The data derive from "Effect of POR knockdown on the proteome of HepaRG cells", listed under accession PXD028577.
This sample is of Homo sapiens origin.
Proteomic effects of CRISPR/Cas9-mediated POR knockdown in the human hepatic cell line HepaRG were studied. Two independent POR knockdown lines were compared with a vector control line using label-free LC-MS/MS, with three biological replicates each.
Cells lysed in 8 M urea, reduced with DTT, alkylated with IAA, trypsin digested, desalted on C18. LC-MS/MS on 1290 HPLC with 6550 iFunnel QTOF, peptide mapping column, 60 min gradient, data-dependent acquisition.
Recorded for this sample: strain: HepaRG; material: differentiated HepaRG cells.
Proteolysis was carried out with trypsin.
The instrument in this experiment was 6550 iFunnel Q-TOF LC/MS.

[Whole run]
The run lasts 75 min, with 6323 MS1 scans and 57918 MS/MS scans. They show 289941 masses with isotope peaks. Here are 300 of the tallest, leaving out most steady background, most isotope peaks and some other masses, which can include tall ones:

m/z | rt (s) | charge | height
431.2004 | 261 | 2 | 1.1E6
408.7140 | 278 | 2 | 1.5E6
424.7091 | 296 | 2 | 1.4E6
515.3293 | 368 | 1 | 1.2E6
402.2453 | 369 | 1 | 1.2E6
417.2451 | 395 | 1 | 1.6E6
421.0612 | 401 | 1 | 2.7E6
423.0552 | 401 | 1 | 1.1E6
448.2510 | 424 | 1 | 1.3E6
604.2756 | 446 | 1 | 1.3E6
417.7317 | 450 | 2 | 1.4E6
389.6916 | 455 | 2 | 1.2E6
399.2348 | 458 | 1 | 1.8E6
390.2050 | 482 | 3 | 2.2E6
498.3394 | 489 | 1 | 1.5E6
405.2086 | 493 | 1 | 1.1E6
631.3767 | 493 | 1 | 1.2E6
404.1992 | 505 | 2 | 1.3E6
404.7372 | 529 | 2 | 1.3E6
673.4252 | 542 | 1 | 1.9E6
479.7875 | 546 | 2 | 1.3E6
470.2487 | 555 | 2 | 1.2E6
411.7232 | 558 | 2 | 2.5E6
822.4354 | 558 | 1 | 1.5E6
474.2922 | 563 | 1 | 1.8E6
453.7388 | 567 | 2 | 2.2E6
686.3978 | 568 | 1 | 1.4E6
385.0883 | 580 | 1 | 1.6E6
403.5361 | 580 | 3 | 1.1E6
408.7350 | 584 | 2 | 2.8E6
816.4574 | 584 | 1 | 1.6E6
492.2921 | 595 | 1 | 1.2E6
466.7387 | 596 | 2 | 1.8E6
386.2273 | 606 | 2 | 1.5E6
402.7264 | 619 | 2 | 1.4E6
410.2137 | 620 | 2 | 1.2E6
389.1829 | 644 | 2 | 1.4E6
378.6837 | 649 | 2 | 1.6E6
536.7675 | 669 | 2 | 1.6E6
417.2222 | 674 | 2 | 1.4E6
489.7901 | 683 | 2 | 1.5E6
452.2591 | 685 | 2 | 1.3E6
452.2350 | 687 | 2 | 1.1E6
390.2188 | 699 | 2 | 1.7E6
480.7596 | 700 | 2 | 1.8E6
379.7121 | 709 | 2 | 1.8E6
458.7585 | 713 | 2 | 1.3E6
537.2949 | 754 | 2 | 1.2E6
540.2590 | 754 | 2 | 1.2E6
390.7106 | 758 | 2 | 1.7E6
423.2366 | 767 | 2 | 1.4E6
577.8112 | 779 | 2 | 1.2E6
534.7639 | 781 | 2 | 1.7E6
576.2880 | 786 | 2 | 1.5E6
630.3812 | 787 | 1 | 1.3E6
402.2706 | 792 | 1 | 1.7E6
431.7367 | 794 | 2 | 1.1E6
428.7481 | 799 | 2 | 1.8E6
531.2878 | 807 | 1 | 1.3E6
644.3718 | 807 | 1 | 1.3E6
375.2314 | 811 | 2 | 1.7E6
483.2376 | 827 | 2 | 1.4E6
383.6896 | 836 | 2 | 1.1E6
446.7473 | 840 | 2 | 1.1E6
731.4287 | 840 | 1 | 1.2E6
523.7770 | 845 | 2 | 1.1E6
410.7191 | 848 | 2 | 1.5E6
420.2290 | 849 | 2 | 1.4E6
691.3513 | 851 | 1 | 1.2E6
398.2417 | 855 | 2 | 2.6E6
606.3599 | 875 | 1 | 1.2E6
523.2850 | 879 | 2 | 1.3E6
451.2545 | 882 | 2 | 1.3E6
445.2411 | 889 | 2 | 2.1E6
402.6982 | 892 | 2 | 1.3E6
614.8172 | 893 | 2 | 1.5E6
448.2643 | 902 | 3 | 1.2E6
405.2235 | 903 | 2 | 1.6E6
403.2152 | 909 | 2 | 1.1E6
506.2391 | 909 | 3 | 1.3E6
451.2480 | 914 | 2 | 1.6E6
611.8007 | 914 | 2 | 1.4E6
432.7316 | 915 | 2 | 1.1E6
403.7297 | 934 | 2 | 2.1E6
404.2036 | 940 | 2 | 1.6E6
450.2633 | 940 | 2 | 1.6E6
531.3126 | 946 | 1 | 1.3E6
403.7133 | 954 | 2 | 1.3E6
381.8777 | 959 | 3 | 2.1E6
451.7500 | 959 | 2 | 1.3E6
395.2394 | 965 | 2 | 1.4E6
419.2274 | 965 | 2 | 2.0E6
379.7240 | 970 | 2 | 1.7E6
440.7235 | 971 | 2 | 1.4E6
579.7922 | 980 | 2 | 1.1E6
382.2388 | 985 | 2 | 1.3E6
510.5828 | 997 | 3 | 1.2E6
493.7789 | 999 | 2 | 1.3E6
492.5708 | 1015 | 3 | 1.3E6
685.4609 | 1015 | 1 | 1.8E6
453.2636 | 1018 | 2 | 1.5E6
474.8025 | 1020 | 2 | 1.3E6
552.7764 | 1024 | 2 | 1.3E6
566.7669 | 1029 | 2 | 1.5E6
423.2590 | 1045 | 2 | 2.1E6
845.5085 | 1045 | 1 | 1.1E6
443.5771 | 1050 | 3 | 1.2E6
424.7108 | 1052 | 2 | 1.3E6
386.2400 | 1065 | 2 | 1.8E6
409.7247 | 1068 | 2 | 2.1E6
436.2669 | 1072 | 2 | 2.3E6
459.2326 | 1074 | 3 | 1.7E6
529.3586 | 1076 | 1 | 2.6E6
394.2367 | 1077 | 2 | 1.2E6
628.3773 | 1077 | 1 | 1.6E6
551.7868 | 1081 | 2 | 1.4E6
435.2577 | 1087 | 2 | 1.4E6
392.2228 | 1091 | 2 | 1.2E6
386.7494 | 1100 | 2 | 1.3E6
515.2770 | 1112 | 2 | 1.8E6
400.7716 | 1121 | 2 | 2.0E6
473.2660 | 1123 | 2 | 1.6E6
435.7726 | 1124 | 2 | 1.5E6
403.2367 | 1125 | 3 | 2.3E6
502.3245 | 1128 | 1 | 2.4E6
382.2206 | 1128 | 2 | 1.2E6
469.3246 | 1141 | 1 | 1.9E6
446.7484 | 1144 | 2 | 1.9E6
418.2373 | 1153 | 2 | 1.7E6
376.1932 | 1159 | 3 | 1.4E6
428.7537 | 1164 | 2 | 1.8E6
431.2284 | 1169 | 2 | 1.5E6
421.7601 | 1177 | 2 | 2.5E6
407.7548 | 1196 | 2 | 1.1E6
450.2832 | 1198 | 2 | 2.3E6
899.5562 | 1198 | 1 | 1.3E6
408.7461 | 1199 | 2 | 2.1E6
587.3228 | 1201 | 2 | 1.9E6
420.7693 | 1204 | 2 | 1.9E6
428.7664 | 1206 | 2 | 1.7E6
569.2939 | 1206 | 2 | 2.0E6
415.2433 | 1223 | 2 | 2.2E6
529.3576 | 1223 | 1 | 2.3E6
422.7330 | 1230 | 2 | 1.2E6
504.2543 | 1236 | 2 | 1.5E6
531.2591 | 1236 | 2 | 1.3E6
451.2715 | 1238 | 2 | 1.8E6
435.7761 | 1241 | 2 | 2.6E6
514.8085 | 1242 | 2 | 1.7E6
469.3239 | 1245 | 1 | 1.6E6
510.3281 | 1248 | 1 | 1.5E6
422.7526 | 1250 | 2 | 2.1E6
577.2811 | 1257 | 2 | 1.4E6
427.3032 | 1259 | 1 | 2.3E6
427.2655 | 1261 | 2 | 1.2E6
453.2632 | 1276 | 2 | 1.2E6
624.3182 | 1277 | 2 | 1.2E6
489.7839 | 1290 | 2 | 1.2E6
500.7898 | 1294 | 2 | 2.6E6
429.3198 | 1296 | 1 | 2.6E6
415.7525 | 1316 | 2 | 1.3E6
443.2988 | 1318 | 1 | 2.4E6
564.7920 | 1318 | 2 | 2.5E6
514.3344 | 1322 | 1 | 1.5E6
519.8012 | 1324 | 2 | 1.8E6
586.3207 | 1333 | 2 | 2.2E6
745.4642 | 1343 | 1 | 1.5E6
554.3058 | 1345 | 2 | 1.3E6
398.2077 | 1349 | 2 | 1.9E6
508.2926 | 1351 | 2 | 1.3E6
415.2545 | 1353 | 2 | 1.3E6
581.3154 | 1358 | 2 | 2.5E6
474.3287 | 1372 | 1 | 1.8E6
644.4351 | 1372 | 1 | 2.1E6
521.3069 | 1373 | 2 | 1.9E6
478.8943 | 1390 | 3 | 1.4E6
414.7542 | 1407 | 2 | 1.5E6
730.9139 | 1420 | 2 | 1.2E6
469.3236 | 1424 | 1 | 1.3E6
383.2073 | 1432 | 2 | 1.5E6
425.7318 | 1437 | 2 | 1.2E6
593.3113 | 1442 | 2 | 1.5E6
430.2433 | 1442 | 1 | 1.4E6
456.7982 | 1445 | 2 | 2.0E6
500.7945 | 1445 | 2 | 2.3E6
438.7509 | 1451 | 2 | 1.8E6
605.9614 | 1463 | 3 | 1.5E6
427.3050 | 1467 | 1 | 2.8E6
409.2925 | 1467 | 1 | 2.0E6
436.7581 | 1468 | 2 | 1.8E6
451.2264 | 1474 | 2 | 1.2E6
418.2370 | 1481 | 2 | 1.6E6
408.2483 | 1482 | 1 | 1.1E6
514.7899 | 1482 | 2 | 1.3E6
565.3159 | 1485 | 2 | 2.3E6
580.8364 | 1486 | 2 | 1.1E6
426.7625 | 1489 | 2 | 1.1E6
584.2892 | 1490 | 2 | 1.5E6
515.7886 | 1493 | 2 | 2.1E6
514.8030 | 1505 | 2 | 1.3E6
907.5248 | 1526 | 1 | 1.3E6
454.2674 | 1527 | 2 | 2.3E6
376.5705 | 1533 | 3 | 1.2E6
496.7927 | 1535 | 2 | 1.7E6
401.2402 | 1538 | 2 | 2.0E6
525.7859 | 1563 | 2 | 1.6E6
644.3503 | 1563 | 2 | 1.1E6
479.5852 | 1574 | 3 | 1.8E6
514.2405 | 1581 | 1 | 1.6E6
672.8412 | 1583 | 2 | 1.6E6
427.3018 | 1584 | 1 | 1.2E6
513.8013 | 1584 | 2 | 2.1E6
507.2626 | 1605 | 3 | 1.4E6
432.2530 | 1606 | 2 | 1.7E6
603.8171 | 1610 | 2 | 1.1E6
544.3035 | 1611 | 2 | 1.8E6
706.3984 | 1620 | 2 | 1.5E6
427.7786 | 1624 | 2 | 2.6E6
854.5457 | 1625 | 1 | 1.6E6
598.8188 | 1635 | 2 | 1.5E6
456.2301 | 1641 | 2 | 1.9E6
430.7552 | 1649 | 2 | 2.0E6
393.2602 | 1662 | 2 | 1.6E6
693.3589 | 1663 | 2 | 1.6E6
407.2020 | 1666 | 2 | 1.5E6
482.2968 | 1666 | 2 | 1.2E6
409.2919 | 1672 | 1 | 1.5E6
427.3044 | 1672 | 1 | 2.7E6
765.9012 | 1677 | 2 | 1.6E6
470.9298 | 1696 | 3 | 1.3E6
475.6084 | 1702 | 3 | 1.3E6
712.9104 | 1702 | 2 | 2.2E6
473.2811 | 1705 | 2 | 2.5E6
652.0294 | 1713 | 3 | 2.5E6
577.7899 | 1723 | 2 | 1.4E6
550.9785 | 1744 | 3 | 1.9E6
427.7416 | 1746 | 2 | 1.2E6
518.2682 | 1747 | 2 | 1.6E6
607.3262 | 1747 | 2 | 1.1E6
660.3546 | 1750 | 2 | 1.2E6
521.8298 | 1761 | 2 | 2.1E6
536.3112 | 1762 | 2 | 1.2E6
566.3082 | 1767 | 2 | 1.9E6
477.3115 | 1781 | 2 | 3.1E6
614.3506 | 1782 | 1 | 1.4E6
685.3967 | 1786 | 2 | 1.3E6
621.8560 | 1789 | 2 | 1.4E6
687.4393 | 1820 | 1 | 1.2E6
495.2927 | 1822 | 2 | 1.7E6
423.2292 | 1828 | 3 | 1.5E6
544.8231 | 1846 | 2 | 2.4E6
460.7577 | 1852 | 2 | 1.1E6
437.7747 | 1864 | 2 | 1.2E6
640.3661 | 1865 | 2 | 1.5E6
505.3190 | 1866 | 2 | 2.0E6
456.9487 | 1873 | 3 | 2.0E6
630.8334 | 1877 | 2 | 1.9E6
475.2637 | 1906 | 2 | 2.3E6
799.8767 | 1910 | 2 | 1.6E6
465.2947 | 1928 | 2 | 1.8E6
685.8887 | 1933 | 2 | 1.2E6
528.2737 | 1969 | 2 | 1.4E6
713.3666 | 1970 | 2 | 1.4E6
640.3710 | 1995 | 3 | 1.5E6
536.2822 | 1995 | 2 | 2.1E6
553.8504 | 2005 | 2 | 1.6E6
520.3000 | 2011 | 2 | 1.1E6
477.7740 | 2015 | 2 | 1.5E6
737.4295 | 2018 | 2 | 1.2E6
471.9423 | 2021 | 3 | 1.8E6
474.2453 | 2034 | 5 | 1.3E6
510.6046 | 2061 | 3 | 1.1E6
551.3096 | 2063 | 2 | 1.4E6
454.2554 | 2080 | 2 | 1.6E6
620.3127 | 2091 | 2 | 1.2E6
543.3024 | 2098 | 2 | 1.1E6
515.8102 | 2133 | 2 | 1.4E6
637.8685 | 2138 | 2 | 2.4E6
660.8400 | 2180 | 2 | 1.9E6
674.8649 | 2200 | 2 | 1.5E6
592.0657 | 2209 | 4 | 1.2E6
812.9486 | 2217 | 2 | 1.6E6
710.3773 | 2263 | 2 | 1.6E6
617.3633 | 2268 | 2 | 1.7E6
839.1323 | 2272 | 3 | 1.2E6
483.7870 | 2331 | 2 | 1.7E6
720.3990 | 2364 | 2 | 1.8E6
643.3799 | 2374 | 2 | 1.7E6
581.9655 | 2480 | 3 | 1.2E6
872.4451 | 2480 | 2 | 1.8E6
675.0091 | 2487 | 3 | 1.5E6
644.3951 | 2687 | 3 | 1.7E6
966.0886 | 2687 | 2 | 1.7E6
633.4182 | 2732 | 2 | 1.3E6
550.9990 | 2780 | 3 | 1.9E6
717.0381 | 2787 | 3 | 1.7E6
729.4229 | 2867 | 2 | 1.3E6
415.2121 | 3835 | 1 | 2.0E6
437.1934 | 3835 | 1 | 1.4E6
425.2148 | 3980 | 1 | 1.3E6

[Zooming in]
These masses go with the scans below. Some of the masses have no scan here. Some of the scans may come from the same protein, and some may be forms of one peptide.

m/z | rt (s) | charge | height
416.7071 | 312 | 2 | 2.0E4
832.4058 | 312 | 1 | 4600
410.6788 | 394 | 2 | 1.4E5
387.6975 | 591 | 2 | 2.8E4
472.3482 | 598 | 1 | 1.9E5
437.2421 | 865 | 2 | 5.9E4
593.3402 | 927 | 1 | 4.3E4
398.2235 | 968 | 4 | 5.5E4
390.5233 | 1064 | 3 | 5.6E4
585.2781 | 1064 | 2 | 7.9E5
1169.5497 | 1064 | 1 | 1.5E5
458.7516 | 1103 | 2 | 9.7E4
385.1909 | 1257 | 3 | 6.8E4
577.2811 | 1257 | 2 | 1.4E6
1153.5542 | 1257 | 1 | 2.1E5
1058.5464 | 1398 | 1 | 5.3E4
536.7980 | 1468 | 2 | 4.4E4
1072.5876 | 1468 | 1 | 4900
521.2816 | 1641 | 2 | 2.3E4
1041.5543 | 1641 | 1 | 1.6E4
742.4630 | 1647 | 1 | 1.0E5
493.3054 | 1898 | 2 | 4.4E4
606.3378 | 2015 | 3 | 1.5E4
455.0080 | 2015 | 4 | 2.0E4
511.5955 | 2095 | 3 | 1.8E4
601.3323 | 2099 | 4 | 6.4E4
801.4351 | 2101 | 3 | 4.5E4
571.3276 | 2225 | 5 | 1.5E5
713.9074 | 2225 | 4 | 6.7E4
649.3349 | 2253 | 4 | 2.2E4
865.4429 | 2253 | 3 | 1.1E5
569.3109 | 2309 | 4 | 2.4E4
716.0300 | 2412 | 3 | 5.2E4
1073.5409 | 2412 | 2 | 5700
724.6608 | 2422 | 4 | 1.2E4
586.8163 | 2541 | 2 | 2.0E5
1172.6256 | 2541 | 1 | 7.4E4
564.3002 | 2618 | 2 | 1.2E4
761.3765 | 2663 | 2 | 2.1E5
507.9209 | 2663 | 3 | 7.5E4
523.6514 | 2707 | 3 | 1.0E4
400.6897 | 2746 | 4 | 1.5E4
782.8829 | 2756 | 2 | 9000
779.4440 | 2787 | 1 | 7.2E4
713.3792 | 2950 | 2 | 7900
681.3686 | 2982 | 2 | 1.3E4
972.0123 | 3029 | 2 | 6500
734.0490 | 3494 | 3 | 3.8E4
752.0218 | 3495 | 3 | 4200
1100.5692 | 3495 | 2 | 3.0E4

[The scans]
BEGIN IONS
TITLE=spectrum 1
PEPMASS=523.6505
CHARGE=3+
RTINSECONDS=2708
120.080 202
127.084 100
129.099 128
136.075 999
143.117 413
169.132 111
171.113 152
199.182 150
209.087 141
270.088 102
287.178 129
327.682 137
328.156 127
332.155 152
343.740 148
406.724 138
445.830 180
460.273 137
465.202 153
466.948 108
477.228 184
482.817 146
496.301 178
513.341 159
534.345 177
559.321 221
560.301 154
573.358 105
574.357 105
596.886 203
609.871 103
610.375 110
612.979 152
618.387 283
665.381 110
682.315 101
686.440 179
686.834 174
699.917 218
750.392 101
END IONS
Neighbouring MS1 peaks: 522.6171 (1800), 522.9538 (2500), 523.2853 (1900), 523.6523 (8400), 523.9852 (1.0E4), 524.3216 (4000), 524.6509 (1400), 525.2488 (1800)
Peak annotations:
y4: 460.273
y5: 573.358
y6: 686.440
y9++: 534.345
y11++: 618.387
y12++: 699.917
y12+++: 466.948
b2: 171.113
y11-NH3++: 609.871
a2: 143.117
imm. Y: 136.075
y11-NH3++ M+1: 610.375
Assignment: GLYPAPLK(carb)IIDVVK [35%]
From: Trifunctional enzyme subunit alpha, mitochondrial (HADHA, P40939), if the peptide is right

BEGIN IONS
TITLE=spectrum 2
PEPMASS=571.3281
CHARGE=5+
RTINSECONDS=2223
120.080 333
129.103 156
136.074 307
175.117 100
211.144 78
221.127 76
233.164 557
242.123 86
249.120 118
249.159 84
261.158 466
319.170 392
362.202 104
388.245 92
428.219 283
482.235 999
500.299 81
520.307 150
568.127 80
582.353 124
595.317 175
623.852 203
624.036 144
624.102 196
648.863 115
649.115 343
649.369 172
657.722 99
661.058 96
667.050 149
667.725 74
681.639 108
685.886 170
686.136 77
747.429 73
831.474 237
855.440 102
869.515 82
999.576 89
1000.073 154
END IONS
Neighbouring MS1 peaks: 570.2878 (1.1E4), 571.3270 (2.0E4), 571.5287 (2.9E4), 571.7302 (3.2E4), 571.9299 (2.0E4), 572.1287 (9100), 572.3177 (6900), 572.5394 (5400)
Peak annotations:
y1: 175.117
y3: 319.170
y4: 482.235
y5: 595.317
y7: 855.440
y7++: 428.219
b2: 261.158
b3: 362.202
b17++: 999.576
a2: 233.164
PL internal: 211.144
FT-CO internal: 221.127
FT internal: 249.120
imm. F: 120.080
imm. Y: 136.074
b17++ M+1: 1000.073
Assignment: IFTPLLHQIELEKPKPIPYIYGSR [90%]
From: Glucose-6-phosphate 1-dehydrogenase (G6PD, P11413)

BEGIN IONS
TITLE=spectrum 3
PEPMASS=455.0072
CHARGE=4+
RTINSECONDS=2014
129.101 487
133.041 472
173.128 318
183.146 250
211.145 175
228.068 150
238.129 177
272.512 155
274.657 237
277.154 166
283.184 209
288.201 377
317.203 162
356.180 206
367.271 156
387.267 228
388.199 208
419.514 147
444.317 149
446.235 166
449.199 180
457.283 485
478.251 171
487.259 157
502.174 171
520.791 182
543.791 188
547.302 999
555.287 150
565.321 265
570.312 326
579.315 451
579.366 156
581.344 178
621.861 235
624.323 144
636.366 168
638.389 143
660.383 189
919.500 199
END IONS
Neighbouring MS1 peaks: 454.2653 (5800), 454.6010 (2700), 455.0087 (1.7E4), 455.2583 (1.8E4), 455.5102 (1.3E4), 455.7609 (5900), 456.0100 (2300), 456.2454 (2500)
Peak annotations:
y2: 288.201
y3: 387.267
y4: 547.302
y5: 660.383
b9++: 487.259
b10++: 543.791
b11++: 579.315
b9-H2O++: 478.251
b11-H2O++: 570.312
imm. C(cam): 133.041
Assignment: EDPLKGHVPLALC(cam)VLR [90%]
From: Acyl-CoA synthetase short-chain family member 3, mitochondrial (ACSS3, Q9H6R3)

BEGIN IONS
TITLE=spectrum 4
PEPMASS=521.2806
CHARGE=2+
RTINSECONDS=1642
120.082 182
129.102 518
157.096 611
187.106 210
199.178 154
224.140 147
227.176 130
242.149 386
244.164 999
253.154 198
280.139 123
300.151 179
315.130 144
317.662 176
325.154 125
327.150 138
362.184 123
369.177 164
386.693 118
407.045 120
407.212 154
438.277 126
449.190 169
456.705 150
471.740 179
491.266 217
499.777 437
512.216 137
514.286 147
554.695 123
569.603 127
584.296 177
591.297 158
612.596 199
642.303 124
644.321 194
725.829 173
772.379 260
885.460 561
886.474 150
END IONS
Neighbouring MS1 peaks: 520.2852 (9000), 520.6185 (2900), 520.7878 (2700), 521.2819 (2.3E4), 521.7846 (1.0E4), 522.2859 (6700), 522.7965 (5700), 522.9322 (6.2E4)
Peak annotations:
y2: 244.164
y6: 644.321
y7: 772.379
y7++: 386.693
y8: 885.460
b1: 157.096
b5: 584.296
a1: 129.102
QEG internal: 315.130
GVDP internal: 369.177
Assignment: (carb)-ILQEGVDPK [90%]
From: Trifunctional enzyme subunit alpha, mitochondrial (HADHA, P40939)

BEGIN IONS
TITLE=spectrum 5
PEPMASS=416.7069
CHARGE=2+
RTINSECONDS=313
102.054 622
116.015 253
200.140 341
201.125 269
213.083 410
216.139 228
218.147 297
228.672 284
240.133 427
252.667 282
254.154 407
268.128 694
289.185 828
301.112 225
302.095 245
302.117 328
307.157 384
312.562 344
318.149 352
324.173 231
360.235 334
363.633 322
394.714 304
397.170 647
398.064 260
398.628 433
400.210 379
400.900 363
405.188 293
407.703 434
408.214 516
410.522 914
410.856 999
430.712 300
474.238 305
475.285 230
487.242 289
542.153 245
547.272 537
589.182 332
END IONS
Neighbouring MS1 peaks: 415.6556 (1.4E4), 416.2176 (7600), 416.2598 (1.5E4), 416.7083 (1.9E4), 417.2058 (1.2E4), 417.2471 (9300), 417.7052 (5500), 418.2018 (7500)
Peak annotations:
y2: 218.147
y3: 289.185
y5: 547.272
y2-H2O: 200.140
y2-NH3: 201.125
b3-H2O: 268.128
b4-H2O: 397.170
a1: 102.054
prec-H2O++: 407.703
Assignment: EGVEEAAK [90%]
From: Mitochondrial import inner membrane translocase subunit TIM44 (TIMM44, O43615)

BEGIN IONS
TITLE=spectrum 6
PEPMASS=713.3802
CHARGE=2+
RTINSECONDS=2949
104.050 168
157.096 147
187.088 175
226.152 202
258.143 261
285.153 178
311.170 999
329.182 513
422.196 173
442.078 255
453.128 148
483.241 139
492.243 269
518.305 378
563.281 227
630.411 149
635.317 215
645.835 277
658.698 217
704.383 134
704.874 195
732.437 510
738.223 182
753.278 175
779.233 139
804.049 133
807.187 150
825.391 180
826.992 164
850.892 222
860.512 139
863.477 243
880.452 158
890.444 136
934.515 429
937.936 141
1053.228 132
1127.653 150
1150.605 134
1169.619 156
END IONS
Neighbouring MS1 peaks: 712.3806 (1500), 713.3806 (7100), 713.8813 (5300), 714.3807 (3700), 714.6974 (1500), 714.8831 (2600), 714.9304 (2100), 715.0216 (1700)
Peak annotations:
y4: 518.305
y6: 732.437
y7: 863.477
y8: 934.515
b1: 157.096
b2: 258.143
b3: 329.182
b4: 492.243
b5: 563.281
y10-H2O: 1150.605
b3-H2O: 311.170
b8-H2O: 890.444
prec-NH3++: 704.874
imm. M: 104.050
Assignment: (carb)-LTAYAMTIPFVR [90%]
From: Trifunctional enzyme subunit alpha, mitochondrial (HADHA, P40939)

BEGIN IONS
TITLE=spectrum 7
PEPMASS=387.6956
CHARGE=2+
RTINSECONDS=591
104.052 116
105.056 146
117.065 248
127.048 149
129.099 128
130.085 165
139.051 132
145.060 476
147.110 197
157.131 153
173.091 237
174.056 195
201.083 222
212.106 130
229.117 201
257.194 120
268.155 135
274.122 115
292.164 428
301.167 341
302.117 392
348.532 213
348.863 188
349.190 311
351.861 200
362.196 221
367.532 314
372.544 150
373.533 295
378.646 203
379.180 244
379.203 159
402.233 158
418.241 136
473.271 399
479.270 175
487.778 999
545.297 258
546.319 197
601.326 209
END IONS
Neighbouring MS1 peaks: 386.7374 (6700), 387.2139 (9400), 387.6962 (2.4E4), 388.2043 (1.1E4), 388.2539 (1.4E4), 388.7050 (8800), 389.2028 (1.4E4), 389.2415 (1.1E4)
Peak annotations:
y1: 147.110
y5: 473.271
y6: 601.326
y6++: 301.167
b1: 174.056
b2: 302.117
y1-NH3: 130.085
y6-H2O++: 292.164
a2: 274.122
prec-NH3++: 379.180
imm. M: 104.052
Assignment: (ac)-MQPASAK [95%]
From: Prostaglandin E synthase 3 (PTGES3, Q15185)

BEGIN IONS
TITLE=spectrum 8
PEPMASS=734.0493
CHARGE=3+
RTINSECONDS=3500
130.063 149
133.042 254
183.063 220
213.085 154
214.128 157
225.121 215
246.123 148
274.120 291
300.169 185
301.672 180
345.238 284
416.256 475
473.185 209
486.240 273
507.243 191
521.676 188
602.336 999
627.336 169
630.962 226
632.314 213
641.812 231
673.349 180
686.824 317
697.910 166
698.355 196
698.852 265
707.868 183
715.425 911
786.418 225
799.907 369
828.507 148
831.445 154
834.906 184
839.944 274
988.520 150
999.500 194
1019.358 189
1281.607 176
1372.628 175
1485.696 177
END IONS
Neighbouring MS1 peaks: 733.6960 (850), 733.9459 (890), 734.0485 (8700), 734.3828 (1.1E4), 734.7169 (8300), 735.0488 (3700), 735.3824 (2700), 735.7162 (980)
Peak annotations:
y4: 416.256
y5: 602.336
y5++: 301.672
y6: 715.425
y7: 828.507
y8: 988.520
y12++: 707.868
b6: 673.349
b7: 786.418
b12: 1372.628
b13: 1485.696
y2-H2O: 214.128
y12-H2O++: 698.852
PD internal: 213.085
C(cam)L-CO internal: 246.123
C(cam)L internal: 274.120
LW internal: 300.169
imm. C(cam): 133.042
Assignment: LPVMTMIPDVDC(cam)LLWAIGR [90%]
From: Glutathione reductase, mitochondrial (GSR, P00390)

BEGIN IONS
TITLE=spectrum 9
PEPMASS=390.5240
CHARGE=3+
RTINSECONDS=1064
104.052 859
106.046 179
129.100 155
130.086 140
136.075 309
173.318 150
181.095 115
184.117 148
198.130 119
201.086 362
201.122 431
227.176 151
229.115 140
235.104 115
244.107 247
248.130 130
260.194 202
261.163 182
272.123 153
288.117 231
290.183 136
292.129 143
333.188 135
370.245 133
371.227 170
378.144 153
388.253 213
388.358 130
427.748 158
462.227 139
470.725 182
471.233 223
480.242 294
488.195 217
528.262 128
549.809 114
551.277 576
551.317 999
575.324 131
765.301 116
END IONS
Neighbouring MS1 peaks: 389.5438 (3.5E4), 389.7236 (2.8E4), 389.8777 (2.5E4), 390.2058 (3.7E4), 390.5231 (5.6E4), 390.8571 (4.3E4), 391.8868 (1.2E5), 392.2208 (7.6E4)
Peak annotations:
y2: 260.194
y3: 388.253
y4: 551.317
b2: 201.086
b3: 272.123
b5: 488.195
y1-H2O: 129.100
y1-NH3: 130.086
y3-H2O: 370.245
y3-NH3: 371.227
AES internal: 288.117
YQ internal: 292.129
imm. M: 104.052
imm. Y: 136.075
Assignment: AEAESMYQIK [90%]
From: Keratin, type II cytoskeletal 8 (KRT8, P05787) (or a close relative)

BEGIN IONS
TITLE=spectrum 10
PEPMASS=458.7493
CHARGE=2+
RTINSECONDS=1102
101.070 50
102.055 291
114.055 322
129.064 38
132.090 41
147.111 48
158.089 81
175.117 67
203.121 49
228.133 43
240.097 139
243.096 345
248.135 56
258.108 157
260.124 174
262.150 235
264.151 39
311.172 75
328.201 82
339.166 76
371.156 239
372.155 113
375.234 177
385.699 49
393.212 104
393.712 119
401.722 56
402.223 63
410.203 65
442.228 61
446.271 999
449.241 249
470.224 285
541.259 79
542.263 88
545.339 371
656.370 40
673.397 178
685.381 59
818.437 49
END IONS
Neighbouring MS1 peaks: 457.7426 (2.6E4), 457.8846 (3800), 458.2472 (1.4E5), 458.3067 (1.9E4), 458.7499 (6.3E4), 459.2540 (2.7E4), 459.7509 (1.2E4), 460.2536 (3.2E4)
Peak annotations:
y1: 175.117
y2: 262.150
y3: 375.234
y4: 446.271
y5: 545.339
y6: 673.397
y7++: 401.722
b3: 372.155
b5: 542.263
y6-NH3: 656.370
y6-H2O++: 328.201
y7-NH3++: 393.212
QV internal: 228.133
EQ-H2O internal: 240.097
EQ internal: 258.108
imm. Q: 101.070
imm. E: 102.055
Assignment: (carb)-AEQVALSR [90%]
From: Glucose-6-phosphate 1-dehydrogenase (G6PD, P11413)

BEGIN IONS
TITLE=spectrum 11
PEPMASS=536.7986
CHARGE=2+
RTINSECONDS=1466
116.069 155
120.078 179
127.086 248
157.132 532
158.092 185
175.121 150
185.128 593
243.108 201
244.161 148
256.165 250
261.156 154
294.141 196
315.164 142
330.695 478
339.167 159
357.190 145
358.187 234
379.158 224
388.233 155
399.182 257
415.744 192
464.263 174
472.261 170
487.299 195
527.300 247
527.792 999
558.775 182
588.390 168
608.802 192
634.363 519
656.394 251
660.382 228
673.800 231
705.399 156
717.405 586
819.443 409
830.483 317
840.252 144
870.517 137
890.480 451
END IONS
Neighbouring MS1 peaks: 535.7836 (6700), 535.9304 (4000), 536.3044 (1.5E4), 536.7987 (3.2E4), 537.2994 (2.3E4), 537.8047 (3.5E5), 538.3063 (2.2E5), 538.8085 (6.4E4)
Peak annotations:
y1: 175.121
y4: 464.263
y6: 660.382
y6++: 330.695
y7: 717.405
y8: 830.483
y8++: 415.744
b2: 243.108
y1-NH3: 158.092
b3-NH3: 339.167
prec-H2O++: 527.792
imm. F: 120.078
Assignment: QNIGPVAAFR [99%]
From: Acyl-CoA synthetase short-chain family member 3, mitochondrial (ACSS3, Q9H6R3)

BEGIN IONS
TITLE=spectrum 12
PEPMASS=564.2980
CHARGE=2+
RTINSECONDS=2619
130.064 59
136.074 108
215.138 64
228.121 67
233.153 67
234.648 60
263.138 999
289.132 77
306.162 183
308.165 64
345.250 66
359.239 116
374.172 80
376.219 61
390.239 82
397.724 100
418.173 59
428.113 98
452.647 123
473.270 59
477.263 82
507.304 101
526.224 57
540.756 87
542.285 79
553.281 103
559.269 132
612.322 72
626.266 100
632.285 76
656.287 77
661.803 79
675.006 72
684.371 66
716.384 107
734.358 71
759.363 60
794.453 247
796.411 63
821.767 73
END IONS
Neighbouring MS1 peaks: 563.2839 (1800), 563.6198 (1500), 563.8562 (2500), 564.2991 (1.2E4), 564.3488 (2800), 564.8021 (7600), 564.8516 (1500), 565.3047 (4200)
Peak annotations:
y2: 263.138
y3: 376.219
y4: 477.263
b2: 215.138
b7-H2O: 734.358
imm. Y: 136.074
Assignment: LTAYAMTIPF [55%]
From: Trifunctional enzyme subunit alpha, mitochondrial (HADHA, P40939), if the peptide is right

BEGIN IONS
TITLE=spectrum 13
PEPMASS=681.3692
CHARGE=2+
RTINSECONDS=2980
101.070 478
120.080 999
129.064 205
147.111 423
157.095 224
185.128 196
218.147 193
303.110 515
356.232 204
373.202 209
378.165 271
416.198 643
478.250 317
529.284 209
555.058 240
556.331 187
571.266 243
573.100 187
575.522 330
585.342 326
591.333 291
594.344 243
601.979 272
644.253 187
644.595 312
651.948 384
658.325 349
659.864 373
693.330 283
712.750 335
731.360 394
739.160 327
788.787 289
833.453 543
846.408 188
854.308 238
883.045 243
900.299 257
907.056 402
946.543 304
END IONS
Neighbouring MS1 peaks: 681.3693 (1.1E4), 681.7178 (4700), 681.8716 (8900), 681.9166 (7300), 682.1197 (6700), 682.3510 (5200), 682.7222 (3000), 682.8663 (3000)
Peak annotations:
y1: 147.111
y4: 478.250
y5: 591.333
y7: 833.453
y8: 946.543
y10++: 594.344
b2: 303.110
b3: 416.198
b4: 529.284
b5: 658.325
y10-H2O++: 585.342
imm. Q: 101.070
Assignment: (carb)-MQLLEIITTEK [90%]
From: Trifunctional enzyme subunit alpha, mitochondrial (HADHA, P40939)

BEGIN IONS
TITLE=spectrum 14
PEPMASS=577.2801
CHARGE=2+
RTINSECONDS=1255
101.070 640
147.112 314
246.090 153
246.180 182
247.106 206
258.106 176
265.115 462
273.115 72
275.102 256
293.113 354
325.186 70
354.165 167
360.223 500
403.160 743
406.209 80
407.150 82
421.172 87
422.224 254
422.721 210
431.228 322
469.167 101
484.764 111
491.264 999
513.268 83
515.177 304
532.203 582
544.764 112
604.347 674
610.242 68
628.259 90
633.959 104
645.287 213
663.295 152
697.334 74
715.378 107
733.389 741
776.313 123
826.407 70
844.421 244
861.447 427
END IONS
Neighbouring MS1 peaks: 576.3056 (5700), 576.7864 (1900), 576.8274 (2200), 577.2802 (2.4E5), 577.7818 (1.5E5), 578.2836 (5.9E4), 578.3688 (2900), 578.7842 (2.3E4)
Peak annotations:
y1: 147.112
y2: 246.180
y3: 360.223
y4: 491.264
y5: 604.347
y6: 733.389
y7: 861.447
y7++: 431.228
b2: 293.113
b3: 421.172
b5: 663.295
y6-H2O: 715.378
y7-NH3: 844.421
y7-H2O++: 422.224
b2-H2O: 275.102
b3-H2O: 403.160
b4-H2O: 532.203
b5-H2O: 645.287
a2: 265.115
MN internal: 246.090
QE internal: 258.106
imm. Q: 101.070
Assignment: EYQELMNVK [99%]
From: Keratin, type II cytoskeletal 8 (KRT8, P05787) (or a close relative)

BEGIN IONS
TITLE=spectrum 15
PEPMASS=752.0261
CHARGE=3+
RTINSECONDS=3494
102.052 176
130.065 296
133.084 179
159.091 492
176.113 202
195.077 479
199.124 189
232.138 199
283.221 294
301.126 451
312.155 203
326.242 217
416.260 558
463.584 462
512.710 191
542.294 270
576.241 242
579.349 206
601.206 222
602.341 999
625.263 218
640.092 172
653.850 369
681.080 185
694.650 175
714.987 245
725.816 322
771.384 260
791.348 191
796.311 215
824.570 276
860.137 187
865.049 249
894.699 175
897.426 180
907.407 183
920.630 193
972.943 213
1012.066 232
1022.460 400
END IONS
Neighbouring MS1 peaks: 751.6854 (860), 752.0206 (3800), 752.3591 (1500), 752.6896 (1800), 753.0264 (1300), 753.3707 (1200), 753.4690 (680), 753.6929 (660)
Peak annotations:
y2: 232.138
y4: 416.260
y5: 602.341
y15++: 907.407
y16++: 972.943
y17++: 1022.460
b5: 542.294
imm. W: 159.091
Assignment: LPVMTM(ox)IPDVDC(cam)LLWAIGR and a calcium ion in place of two protons (+37.947 Da), position not fixed by the fragments [30%]
From: Glutathione reductase, mitochondrial (GSR, P00390), if the peptide is right

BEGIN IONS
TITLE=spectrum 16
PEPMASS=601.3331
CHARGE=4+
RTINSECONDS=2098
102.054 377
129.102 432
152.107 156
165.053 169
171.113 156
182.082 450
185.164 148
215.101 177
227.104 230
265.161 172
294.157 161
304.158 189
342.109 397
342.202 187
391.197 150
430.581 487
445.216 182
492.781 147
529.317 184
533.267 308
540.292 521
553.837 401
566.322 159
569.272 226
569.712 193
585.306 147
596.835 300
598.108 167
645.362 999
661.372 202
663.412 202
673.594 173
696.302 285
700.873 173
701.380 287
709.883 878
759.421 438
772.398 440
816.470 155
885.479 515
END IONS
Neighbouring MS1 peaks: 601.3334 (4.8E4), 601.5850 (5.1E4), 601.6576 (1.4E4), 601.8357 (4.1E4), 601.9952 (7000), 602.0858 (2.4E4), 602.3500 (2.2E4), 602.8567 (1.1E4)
Peak annotations:
y2: 304.158
y10++: 540.292
y11++: 596.835
y12++: 645.362
y12+++: 430.581
y13++: 709.883
y14++: 759.421
b5: 529.317
b5++: 265.161
b7: 772.398
b8: 885.479
b9++: 492.781
y13-H2O++: 700.873
y13-NH3++: 701.380
GL internal: 171.113
VD internal: 215.101
LVE internal: 342.202
imm. E: 102.054
Assignment: KMGLVDQLVEPLGPGLKPPEER [90%]
From: Trifunctional enzyme subunit alpha, mitochondrial (HADHA, P40939)

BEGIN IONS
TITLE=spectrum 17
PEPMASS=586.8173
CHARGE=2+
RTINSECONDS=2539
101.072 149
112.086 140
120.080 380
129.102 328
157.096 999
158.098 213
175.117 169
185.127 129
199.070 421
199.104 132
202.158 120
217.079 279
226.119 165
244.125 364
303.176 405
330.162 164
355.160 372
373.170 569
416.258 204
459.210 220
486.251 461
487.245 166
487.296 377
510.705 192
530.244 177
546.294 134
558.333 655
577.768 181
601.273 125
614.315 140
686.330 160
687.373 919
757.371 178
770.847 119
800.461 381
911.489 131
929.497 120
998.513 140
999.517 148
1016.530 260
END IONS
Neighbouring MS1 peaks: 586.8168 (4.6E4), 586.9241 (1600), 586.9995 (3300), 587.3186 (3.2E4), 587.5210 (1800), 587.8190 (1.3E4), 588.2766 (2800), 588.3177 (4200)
Peak annotations:
y1: 175.117
y2: 303.176
y3: 416.258
y4: 487.296
y5: 558.333
y6: 687.373
y7: 800.461
y8: 929.497
y9: 1016.530
b1: 157.096
b2: 244.125
b3: 373.170
b4: 486.251
b6: 686.330
b7: 757.371
b9: 998.513
y8-H2O: 911.489
y9-NH3: 999.517
b2-H2O: 226.119
b3-H2O: 355.160
a1: 129.102
AL internal: 185.127
SE-H2O internal: 199.070
SE internal: 217.079
SEL internal: 330.162
imm. Q: 101.072
imm. R-NH3: 112.086
b1 M+1: 158.098
Assignment: (carb)-LSELEAALQR [90%]
From: Keratin, type II cytoskeletal 8 (KRT8, P05787) (or a close relative)

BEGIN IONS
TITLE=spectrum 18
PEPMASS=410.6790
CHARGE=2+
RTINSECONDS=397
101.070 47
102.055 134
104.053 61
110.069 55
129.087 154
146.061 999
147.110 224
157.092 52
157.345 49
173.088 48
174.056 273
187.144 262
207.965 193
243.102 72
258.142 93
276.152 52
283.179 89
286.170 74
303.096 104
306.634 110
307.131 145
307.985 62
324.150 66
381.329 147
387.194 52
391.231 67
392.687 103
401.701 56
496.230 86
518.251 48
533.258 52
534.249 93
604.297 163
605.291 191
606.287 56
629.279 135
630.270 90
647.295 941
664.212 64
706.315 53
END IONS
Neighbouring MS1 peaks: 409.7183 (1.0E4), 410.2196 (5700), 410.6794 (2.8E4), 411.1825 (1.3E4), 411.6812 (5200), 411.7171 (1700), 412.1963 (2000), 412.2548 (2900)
Peak annotations:
y1: 147.110
y2: 276.152
y6: 647.295
y6++: 324.150
b1: 174.056
y2-H2O: 258.142
y6-H2O: 629.279
y6-NH3: 630.270
a1: 146.061
imm. Q: 101.070
imm. E: 102.055
imm. M: 104.053
Assignment: (ac)-MADQGEK [80%]
From: a variant or close relative of Large ribosomal subunit protein uL5 (RPL11, P62913), if the peptide is right

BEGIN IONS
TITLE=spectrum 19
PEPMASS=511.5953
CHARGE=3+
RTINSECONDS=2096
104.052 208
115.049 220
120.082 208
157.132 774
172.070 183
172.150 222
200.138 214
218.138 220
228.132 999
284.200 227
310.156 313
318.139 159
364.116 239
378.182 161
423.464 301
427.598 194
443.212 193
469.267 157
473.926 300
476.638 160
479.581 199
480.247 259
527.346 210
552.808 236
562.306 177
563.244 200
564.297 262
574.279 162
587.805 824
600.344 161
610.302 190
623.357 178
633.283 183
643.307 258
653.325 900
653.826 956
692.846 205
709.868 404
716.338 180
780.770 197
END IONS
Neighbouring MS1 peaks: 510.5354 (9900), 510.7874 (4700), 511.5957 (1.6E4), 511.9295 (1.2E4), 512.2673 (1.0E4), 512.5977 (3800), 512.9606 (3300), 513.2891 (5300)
Peak annotations: none
Assignment: not identified

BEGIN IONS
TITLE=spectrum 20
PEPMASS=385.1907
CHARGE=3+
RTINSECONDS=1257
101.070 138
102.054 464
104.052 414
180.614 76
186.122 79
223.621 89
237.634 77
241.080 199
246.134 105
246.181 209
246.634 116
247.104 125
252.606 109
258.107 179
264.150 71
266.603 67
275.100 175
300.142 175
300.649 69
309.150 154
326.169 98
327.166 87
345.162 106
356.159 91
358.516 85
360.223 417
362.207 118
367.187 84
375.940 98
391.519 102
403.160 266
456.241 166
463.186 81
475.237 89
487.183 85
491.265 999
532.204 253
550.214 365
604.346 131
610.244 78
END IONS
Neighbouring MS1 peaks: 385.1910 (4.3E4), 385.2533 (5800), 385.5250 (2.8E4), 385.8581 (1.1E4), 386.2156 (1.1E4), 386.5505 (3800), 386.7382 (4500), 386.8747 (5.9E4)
Same neutral mass as scan 14, at another charge and at about the same time. The peaks in common include scan 14's y2, y3, y4 and y5.
Peak annotations:
y2: 246.181
y3: 360.223
y3++: 180.614
y4: 491.265
y4++: 246.134
y5: 604.346
b4: 550.214
b2-H2O: 275.100
b3-H2O: 403.160
b4-H2O: 532.204
a1: 102.054
QE internal: 258.107
imm. Q: 101.070
imm. M: 104.052
Assignment: EYQELMNVK [99%]
From: Keratin, type II cytoskeletal 8 (KRT8, P05787) (or a close relative)

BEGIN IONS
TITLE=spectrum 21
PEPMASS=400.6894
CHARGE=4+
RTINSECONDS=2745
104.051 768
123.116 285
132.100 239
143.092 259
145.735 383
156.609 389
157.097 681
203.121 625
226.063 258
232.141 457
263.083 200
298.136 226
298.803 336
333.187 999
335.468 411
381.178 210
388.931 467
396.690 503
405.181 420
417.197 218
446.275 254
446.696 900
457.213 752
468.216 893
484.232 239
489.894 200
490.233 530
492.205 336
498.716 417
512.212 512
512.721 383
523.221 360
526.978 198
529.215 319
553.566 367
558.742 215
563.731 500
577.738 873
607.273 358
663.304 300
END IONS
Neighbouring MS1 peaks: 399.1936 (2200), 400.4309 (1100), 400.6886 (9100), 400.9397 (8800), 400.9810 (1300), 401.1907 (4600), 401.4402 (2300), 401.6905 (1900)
Peak annotations:
y2: 232.141
y3: 333.187
y4: 446.275
y9++: 523.221
y10++: 558.742
y11++: 607.273
a2: 203.121
imm. M: 104.051
Assignment: MVGVPAALDMMLTGR, carrying a calcium ion in place of two protons (+37.947 Da) at an undetermined site [40%]
From: Trifunctional enzyme subunit alpha, mitochondrial (HADHA, P40939), if the peptide is right

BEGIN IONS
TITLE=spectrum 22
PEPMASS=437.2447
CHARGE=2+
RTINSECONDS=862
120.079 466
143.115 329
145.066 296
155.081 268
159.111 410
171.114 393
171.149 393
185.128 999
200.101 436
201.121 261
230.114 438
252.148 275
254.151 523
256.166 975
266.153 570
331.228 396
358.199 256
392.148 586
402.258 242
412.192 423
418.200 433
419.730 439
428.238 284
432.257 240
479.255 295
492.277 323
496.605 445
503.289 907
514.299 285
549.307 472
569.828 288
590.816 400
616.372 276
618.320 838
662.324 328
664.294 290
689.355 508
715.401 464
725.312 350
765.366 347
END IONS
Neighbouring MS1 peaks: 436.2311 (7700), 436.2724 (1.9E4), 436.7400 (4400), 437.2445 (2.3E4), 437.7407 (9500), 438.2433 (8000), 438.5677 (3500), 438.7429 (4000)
Peak annotations:
y4: 418.200
y6: 618.320
y7: 689.355
b2: 185.128
b3: 256.166
prec-H2O++: 428.238
AAS internal: 230.114
Assignment: LAASLDGAR [20%]; QELAK(carb)NK [15%]; QELAKNK(carb) [10%]

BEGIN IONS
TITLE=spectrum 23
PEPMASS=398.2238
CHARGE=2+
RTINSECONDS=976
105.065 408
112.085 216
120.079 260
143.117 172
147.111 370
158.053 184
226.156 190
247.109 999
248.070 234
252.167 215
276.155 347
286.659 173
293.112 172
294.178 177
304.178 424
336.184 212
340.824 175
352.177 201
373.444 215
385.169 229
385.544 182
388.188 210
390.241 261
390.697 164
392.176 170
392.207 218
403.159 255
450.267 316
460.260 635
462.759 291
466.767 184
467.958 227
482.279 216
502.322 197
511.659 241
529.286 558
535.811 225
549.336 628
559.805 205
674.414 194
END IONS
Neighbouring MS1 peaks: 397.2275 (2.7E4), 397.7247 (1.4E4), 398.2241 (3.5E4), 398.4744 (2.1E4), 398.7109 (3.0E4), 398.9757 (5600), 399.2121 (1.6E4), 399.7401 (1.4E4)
Peak annotations: none
Assignment: no peptide assigned

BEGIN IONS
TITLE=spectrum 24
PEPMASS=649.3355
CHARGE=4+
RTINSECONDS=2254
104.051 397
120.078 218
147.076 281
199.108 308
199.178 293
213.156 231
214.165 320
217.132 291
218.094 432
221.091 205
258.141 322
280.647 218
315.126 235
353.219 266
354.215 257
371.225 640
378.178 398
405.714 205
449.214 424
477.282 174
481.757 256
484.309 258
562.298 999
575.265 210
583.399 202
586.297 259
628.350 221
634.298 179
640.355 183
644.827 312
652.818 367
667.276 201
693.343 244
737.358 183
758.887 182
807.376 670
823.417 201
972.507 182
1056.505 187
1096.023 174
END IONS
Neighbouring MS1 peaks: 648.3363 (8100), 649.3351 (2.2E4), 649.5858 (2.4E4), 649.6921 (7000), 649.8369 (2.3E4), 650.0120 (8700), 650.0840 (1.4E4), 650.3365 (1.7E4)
Peak annotations:
y3: 378.178
y4: 449.214
y5: 562.298
y6: 693.343
y7: 807.376
b3: 258.141
b4: 371.225
b5: 484.309
b4-H2O: 353.219
b7-H2O: 640.355
prec-H2O++++: 644.827
VL internal: 213.156
AGAD internal: 315.126
imm. M: 104.051
imm. F: 120.078
Assignment: SAVLISSKPGC(cam)FIAGADINMLAAC(cam)K [90%]
From: Trifunctional enzyme subunit alpha, mitochondrial (HADHA, P40939)

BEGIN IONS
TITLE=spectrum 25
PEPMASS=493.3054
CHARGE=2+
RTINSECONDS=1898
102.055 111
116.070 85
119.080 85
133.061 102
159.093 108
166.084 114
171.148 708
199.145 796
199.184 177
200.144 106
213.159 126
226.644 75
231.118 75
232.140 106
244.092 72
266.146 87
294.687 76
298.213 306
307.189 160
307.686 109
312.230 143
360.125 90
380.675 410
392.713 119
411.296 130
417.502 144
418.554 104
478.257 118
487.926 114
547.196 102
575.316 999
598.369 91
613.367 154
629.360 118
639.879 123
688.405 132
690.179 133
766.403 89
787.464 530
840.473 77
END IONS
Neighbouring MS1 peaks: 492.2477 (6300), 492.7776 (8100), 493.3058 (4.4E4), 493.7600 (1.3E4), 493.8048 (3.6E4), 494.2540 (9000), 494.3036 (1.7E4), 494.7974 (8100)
Peak annotations:
y8: 688.405
y9: 787.464
b2: 199.145
b3: 298.213
a2: 171.148
Assignment: VVVVGTAGVGK [60%]
From: GTP-binding protein Di-Ras3 (DIRAS3, O95661), if the peptide is right

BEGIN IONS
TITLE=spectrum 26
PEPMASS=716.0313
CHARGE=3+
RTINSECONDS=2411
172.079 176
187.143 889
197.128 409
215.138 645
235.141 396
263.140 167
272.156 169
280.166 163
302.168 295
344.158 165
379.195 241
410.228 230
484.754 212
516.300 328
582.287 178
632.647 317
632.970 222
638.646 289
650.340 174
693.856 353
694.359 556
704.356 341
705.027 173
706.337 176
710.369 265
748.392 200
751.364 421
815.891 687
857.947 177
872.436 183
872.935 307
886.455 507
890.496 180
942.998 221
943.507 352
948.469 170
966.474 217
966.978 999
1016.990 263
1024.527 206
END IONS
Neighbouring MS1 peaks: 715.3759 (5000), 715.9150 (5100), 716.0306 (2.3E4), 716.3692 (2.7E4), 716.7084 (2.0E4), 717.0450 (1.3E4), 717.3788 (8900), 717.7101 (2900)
Peak annotations:
y6: 748.392
y12++: 693.856
y13++: 751.364
y14++: 815.891
y15++: 872.436
y17++: 966.474
y18++: 1016.990
b2: 215.138
b3: 302.168
b5: 516.300
b2-H2O: 197.128
a2: 187.143
y12++ M+1: 694.359
y15++ M+1: 872.935
Assignment: ITSTIEDPSIFGHVEEMLK [90%]
From: Acyl-CoA synthetase short-chain family member 3, mitochondrial (ACSS3, Q9H6R3)

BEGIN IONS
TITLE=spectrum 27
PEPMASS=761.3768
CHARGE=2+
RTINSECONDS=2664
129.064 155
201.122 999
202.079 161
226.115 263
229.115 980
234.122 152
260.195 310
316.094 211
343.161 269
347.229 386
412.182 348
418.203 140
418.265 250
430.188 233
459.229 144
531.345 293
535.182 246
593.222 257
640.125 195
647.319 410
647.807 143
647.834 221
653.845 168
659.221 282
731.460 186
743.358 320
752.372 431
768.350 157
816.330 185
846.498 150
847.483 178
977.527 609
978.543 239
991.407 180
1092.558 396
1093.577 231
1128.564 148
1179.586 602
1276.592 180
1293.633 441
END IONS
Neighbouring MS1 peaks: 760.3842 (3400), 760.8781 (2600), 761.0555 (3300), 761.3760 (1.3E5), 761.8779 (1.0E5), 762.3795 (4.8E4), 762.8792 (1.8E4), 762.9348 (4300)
Peak annotations:
y2: 260.195
y3: 347.229
y4: 418.265
y5: 531.345
y7: 731.460
y8: 846.498
y9: 977.527
y10: 1092.558
y11: 1179.586
y12: 1293.633
y12++: 647.319
b2: 229.115
b3: 343.161
b4: 430.188
b9: 991.407
y12-NH3: 1276.592
b4-H2O: 412.182
b6-NH3: 659.221
a2: 201.122
prec-H2O++: 752.372
Assignment: DLNSDMDSILASLK [99%]
From: Trifunctional enzyme subunit alpha, mitochondrial (HADHA, P40939)

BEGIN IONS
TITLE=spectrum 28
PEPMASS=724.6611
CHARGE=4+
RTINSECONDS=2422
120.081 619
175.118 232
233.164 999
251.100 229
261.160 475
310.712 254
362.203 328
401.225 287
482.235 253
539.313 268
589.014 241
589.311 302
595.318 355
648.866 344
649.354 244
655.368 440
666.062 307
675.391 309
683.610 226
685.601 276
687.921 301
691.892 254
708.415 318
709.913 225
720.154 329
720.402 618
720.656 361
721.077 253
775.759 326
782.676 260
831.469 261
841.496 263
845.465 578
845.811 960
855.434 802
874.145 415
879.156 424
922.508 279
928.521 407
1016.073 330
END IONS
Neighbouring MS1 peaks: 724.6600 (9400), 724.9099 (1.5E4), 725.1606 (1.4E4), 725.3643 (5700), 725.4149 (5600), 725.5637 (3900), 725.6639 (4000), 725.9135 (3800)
Peak annotations: none
Assignment: no peptide assigned

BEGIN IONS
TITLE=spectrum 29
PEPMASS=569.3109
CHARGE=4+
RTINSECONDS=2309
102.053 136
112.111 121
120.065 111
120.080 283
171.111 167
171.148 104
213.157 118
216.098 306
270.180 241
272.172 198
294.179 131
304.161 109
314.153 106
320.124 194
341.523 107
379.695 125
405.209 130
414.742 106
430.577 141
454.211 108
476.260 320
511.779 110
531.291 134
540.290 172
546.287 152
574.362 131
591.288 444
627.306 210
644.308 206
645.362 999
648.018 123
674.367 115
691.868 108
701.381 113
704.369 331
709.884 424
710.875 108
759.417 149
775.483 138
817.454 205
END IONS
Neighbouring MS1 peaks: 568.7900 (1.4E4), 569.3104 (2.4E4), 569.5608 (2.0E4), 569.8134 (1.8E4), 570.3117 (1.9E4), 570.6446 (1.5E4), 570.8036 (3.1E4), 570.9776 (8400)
Compared with scan 16, this peptide measures about 128.09 Da lighter. Shared peaks include that scan's y2, y10++, y12++, y12+++, y13++ and y14++. Shifted by that mass: scan 16's b7 to 644.308 (b6 here).
Peak annotations:
y2: 304.161
y5: 627.306
y5++: 314.153
y9++: 511.779
y9+++: 341.523
y10++: 540.290
y12++: 645.362
y12+++: 430.577
y13++: 709.884
y14++: 759.417
b6: 644.308
y10-H2O++: 531.291
y13-NH3++: 701.381
GLV internal: 270.180
Assignment: MGLVDQLVEPLGPGLKPPEER [90%]
From: Trifunctional enzyme subunit alpha, mitochondrial (HADHA, P40939)

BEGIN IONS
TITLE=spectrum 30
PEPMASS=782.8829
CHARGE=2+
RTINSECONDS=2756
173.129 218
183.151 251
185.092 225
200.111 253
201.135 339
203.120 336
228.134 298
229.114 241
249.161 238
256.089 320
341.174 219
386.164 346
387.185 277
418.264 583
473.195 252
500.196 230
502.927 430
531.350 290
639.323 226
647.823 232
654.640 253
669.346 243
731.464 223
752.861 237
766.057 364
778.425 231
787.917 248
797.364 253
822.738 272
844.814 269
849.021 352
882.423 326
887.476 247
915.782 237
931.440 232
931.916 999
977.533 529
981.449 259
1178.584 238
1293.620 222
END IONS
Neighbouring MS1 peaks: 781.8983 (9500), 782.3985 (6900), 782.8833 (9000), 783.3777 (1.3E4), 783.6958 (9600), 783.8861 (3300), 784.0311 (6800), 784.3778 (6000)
Relative to scan 27, the neutral mass is about 43.01 Da heavier. Recurring here: that scan's y4, y5, y7, y9 and y12. Shifted by that mass: scan 27's b3 to 386.164, b4 to 473.195.
Peak annotations:
y4: 418.264
y5: 531.350
y7: 731.464
y9: 977.533
y12: 1293.620
b3: 386.164
b4: 473.195
Assignment: (carb)-DLNSDMDSILASLK [80%]
From: Trifunctional enzyme subunit alpha, mitochondrial (HADHA, P40939), if the peptide is right

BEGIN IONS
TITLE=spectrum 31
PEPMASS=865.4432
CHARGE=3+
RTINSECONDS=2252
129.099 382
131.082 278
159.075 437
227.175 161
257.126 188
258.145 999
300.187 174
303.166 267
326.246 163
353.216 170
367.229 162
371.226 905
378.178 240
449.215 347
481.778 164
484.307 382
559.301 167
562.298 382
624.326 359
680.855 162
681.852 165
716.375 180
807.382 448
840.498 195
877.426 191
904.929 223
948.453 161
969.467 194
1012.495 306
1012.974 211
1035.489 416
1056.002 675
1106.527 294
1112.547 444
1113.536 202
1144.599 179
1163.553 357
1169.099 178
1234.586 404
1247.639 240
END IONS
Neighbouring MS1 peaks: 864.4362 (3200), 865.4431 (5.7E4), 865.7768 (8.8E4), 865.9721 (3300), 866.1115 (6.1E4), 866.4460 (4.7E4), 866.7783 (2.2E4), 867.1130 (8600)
Same neutral mass as scan 24, in a different charge state and at about the same time. Recurring here: that scan's b3, b4, b5, y3, y4, y5 and y7.
Peak annotations:
y3: 378.178
y4: 449.215
y5: 562.298
y7: 807.382
y9: 1035.489
y10: 1106.527
y11: 1163.553
y12: 1234.586
y17++: 904.929
y19++: 1012.495
y20++: 1056.002
y21++: 1112.547
y22++: 1169.099
b2: 159.075
b3: 258.145
b4: 371.226
b5: 484.307
b12: 1247.639
b12++: 624.326
b13++: 680.855
b14++: 716.375
b23++: 1144.599
b4-H2O: 353.216
a2: 131.082
LI internal: 227.175
SSK internal: 303.166
Assignment: SAVLISSKPGC(cam)FIAGADINMLAAC(cam)K [99%]
From: Trifunctional enzyme subunit alpha, mitochondrial (HADHA, P40939)

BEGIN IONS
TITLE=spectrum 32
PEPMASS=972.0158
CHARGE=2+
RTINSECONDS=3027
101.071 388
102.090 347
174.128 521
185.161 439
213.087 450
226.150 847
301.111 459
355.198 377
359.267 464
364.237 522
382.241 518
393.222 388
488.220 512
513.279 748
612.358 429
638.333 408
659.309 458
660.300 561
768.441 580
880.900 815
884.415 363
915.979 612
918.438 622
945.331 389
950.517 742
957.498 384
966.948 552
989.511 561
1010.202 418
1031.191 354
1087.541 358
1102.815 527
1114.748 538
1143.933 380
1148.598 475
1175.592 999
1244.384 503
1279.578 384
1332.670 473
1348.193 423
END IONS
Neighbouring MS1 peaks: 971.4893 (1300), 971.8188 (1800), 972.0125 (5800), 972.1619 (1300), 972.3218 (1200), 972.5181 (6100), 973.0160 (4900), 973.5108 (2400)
Peak annotations: none
Assignment: no peptide assigned

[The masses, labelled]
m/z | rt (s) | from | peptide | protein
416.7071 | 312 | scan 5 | EGVEEAAK | TIMM44
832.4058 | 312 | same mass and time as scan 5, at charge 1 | EGVEEAAK | TIMM44
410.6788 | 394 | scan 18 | (ac)-MADQGEK (uncertain) | a variant or close relative of RPL11, if the peptide is right
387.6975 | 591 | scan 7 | (ac)-MQPASAK | PTGES3
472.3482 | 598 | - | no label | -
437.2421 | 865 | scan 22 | LAASLDGAR (only a guess) | -
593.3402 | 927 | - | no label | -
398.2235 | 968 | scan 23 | no label | -
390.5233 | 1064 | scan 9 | AEAESMYQIK | KRT8 (or a close relative)
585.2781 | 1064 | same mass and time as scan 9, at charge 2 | AEAESMYQIK | KRT8 (or a close relative)
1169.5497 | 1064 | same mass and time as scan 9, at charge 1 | AEAESMYQIK | KRT8 (or a close relative)
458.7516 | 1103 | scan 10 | (carb)-AEQVALSR | G6PD
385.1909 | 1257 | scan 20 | EYQELMNVK | KRT8 (or a close relative)
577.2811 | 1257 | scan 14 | EYQELMNVK | KRT8 (or a close relative)
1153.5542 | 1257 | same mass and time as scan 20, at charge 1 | EYQELMNVK | KRT8 (or a close relative)
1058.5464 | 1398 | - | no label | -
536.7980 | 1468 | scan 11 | QNIGPVAAFR | ACSS3
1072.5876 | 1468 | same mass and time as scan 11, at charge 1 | QNIGPVAAFR | ACSS3
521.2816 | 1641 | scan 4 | (carb)-ILQEGVDPK | HADHA
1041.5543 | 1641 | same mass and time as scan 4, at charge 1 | (carb)-ILQEGVDPK | HADHA
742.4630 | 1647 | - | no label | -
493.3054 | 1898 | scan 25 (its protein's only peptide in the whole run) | VVVVGTAGVGK (uncertain) | DIRAS3, if the peptide is right (rests on one peptide)
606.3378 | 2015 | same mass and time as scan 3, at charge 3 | EDPLKGHVPLALC(cam)VLR | ACSS3
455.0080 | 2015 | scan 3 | EDPLKGHVPLALC(cam)VLR | ACSS3
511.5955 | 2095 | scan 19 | no label | -
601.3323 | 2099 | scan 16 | KMGLVDQLVEPLGPGLKPPEER | HADHA
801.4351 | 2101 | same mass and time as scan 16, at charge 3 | KMGLVDQLVEPLGPGLKPPEER | HADHA
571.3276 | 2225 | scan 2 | IFTPLLHQIELEKPKPIPYIYGSR | G6PD
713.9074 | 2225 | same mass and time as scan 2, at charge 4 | IFTPLLHQIELEKPKPIPYIYGSR | G6PD
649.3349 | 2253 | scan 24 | SAVLISSKPGC(cam)FIAGADINMLAAC(cam)K | HADHA
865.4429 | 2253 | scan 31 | SAVLISSKPGC(cam)FIAGADINMLAAC(cam)K | HADHA
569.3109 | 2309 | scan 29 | MGLVDQLVEPLGPGLKPPEER | HADHA
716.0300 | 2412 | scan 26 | ITSTIEDPSIFGHVEEMLK | ACSS3
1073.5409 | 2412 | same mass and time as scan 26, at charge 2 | ITSTIEDPSIFGHVEEMLK | ACSS3
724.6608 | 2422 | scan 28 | no label | -
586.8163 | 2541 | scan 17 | (carb)-LSELEAALQR | KRT8 (or a close relative)
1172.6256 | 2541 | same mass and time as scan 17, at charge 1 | (carb)-LSELEAALQR | KRT8 (or a close relative)
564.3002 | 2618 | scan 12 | LTAYAMTIPF (uncertain) | HADHA, if the peptide is right
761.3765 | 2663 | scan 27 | DLNSDMDSILASLK | HADHA
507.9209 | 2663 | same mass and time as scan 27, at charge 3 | DLNSDMDSILASLK | HADHA
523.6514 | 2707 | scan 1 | GLYPAPLK(carb)IIDVVK (only a guess) | HADHA, if the peptide is right
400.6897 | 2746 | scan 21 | MVGVPAALDMMLTGR plus a calcium ion in place of two protons (+37.947 Da), site not determined (only a guess) | HADHA, if the peptide is right
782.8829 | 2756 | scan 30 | (carb)-DLNSDMDSILASLK (uncertain) | HADHA, if the peptide is right
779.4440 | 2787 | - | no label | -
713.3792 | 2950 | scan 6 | (carb)-LTAYAMTIPFVR | HADHA
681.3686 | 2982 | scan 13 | (carb)-MQLLEIITTEK | HADHA
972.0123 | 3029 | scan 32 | no label | -
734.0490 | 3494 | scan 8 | LPVMTMIPDVDC(cam)LLWAIGR | GSR
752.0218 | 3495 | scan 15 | LPVMTM(ox)IPDVDC(cam)LLWAIGR and a calcium ion in place of two protons (+37.947 Da), position not fixed by the fragments (only a guess) | GSR, if the peptide is right
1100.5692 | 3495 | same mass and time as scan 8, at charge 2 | LPVMTMIPDVDC(cam)LLWAIGR | GSR

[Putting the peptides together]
- Scans 2 and 10: 2 peptides of Glucose-6-phosphate 1-dehydrogenase (G6PD, P11413). These scans cover residues 2-9 and 464-487 of its 515 residues.
- Scans 3, 11 and 26: 3 peptides of Acyl-CoA synthetase short-chain family member 3, mitochondrial (ACSS3, Q9H6R3). These scans cover residues 590-605, 625-634 and 666-684 of its 686 residues.
- Scans 4, 6, 13, 16, 24, 27, 29 and 31: 7 peptides of Trifunctional enzyme subunit alpha, mitochondrial (HADHA, P40939). These scans cover residues 87-111, 214-235, 268-279, 506-516, 561-569 and 647-660 of its 763 residues. Scans 1, 12, 21 and 30 may belong here too.
- Scans 9, 14, 17 and 20: 3 peptides of Keratin, type II cytoskeletal 8 (KRT8, P05787). These scans cover residues 276-285, 353-362 and 373-381 of its 483 residues. 1 of the peptides could also come from a close relative.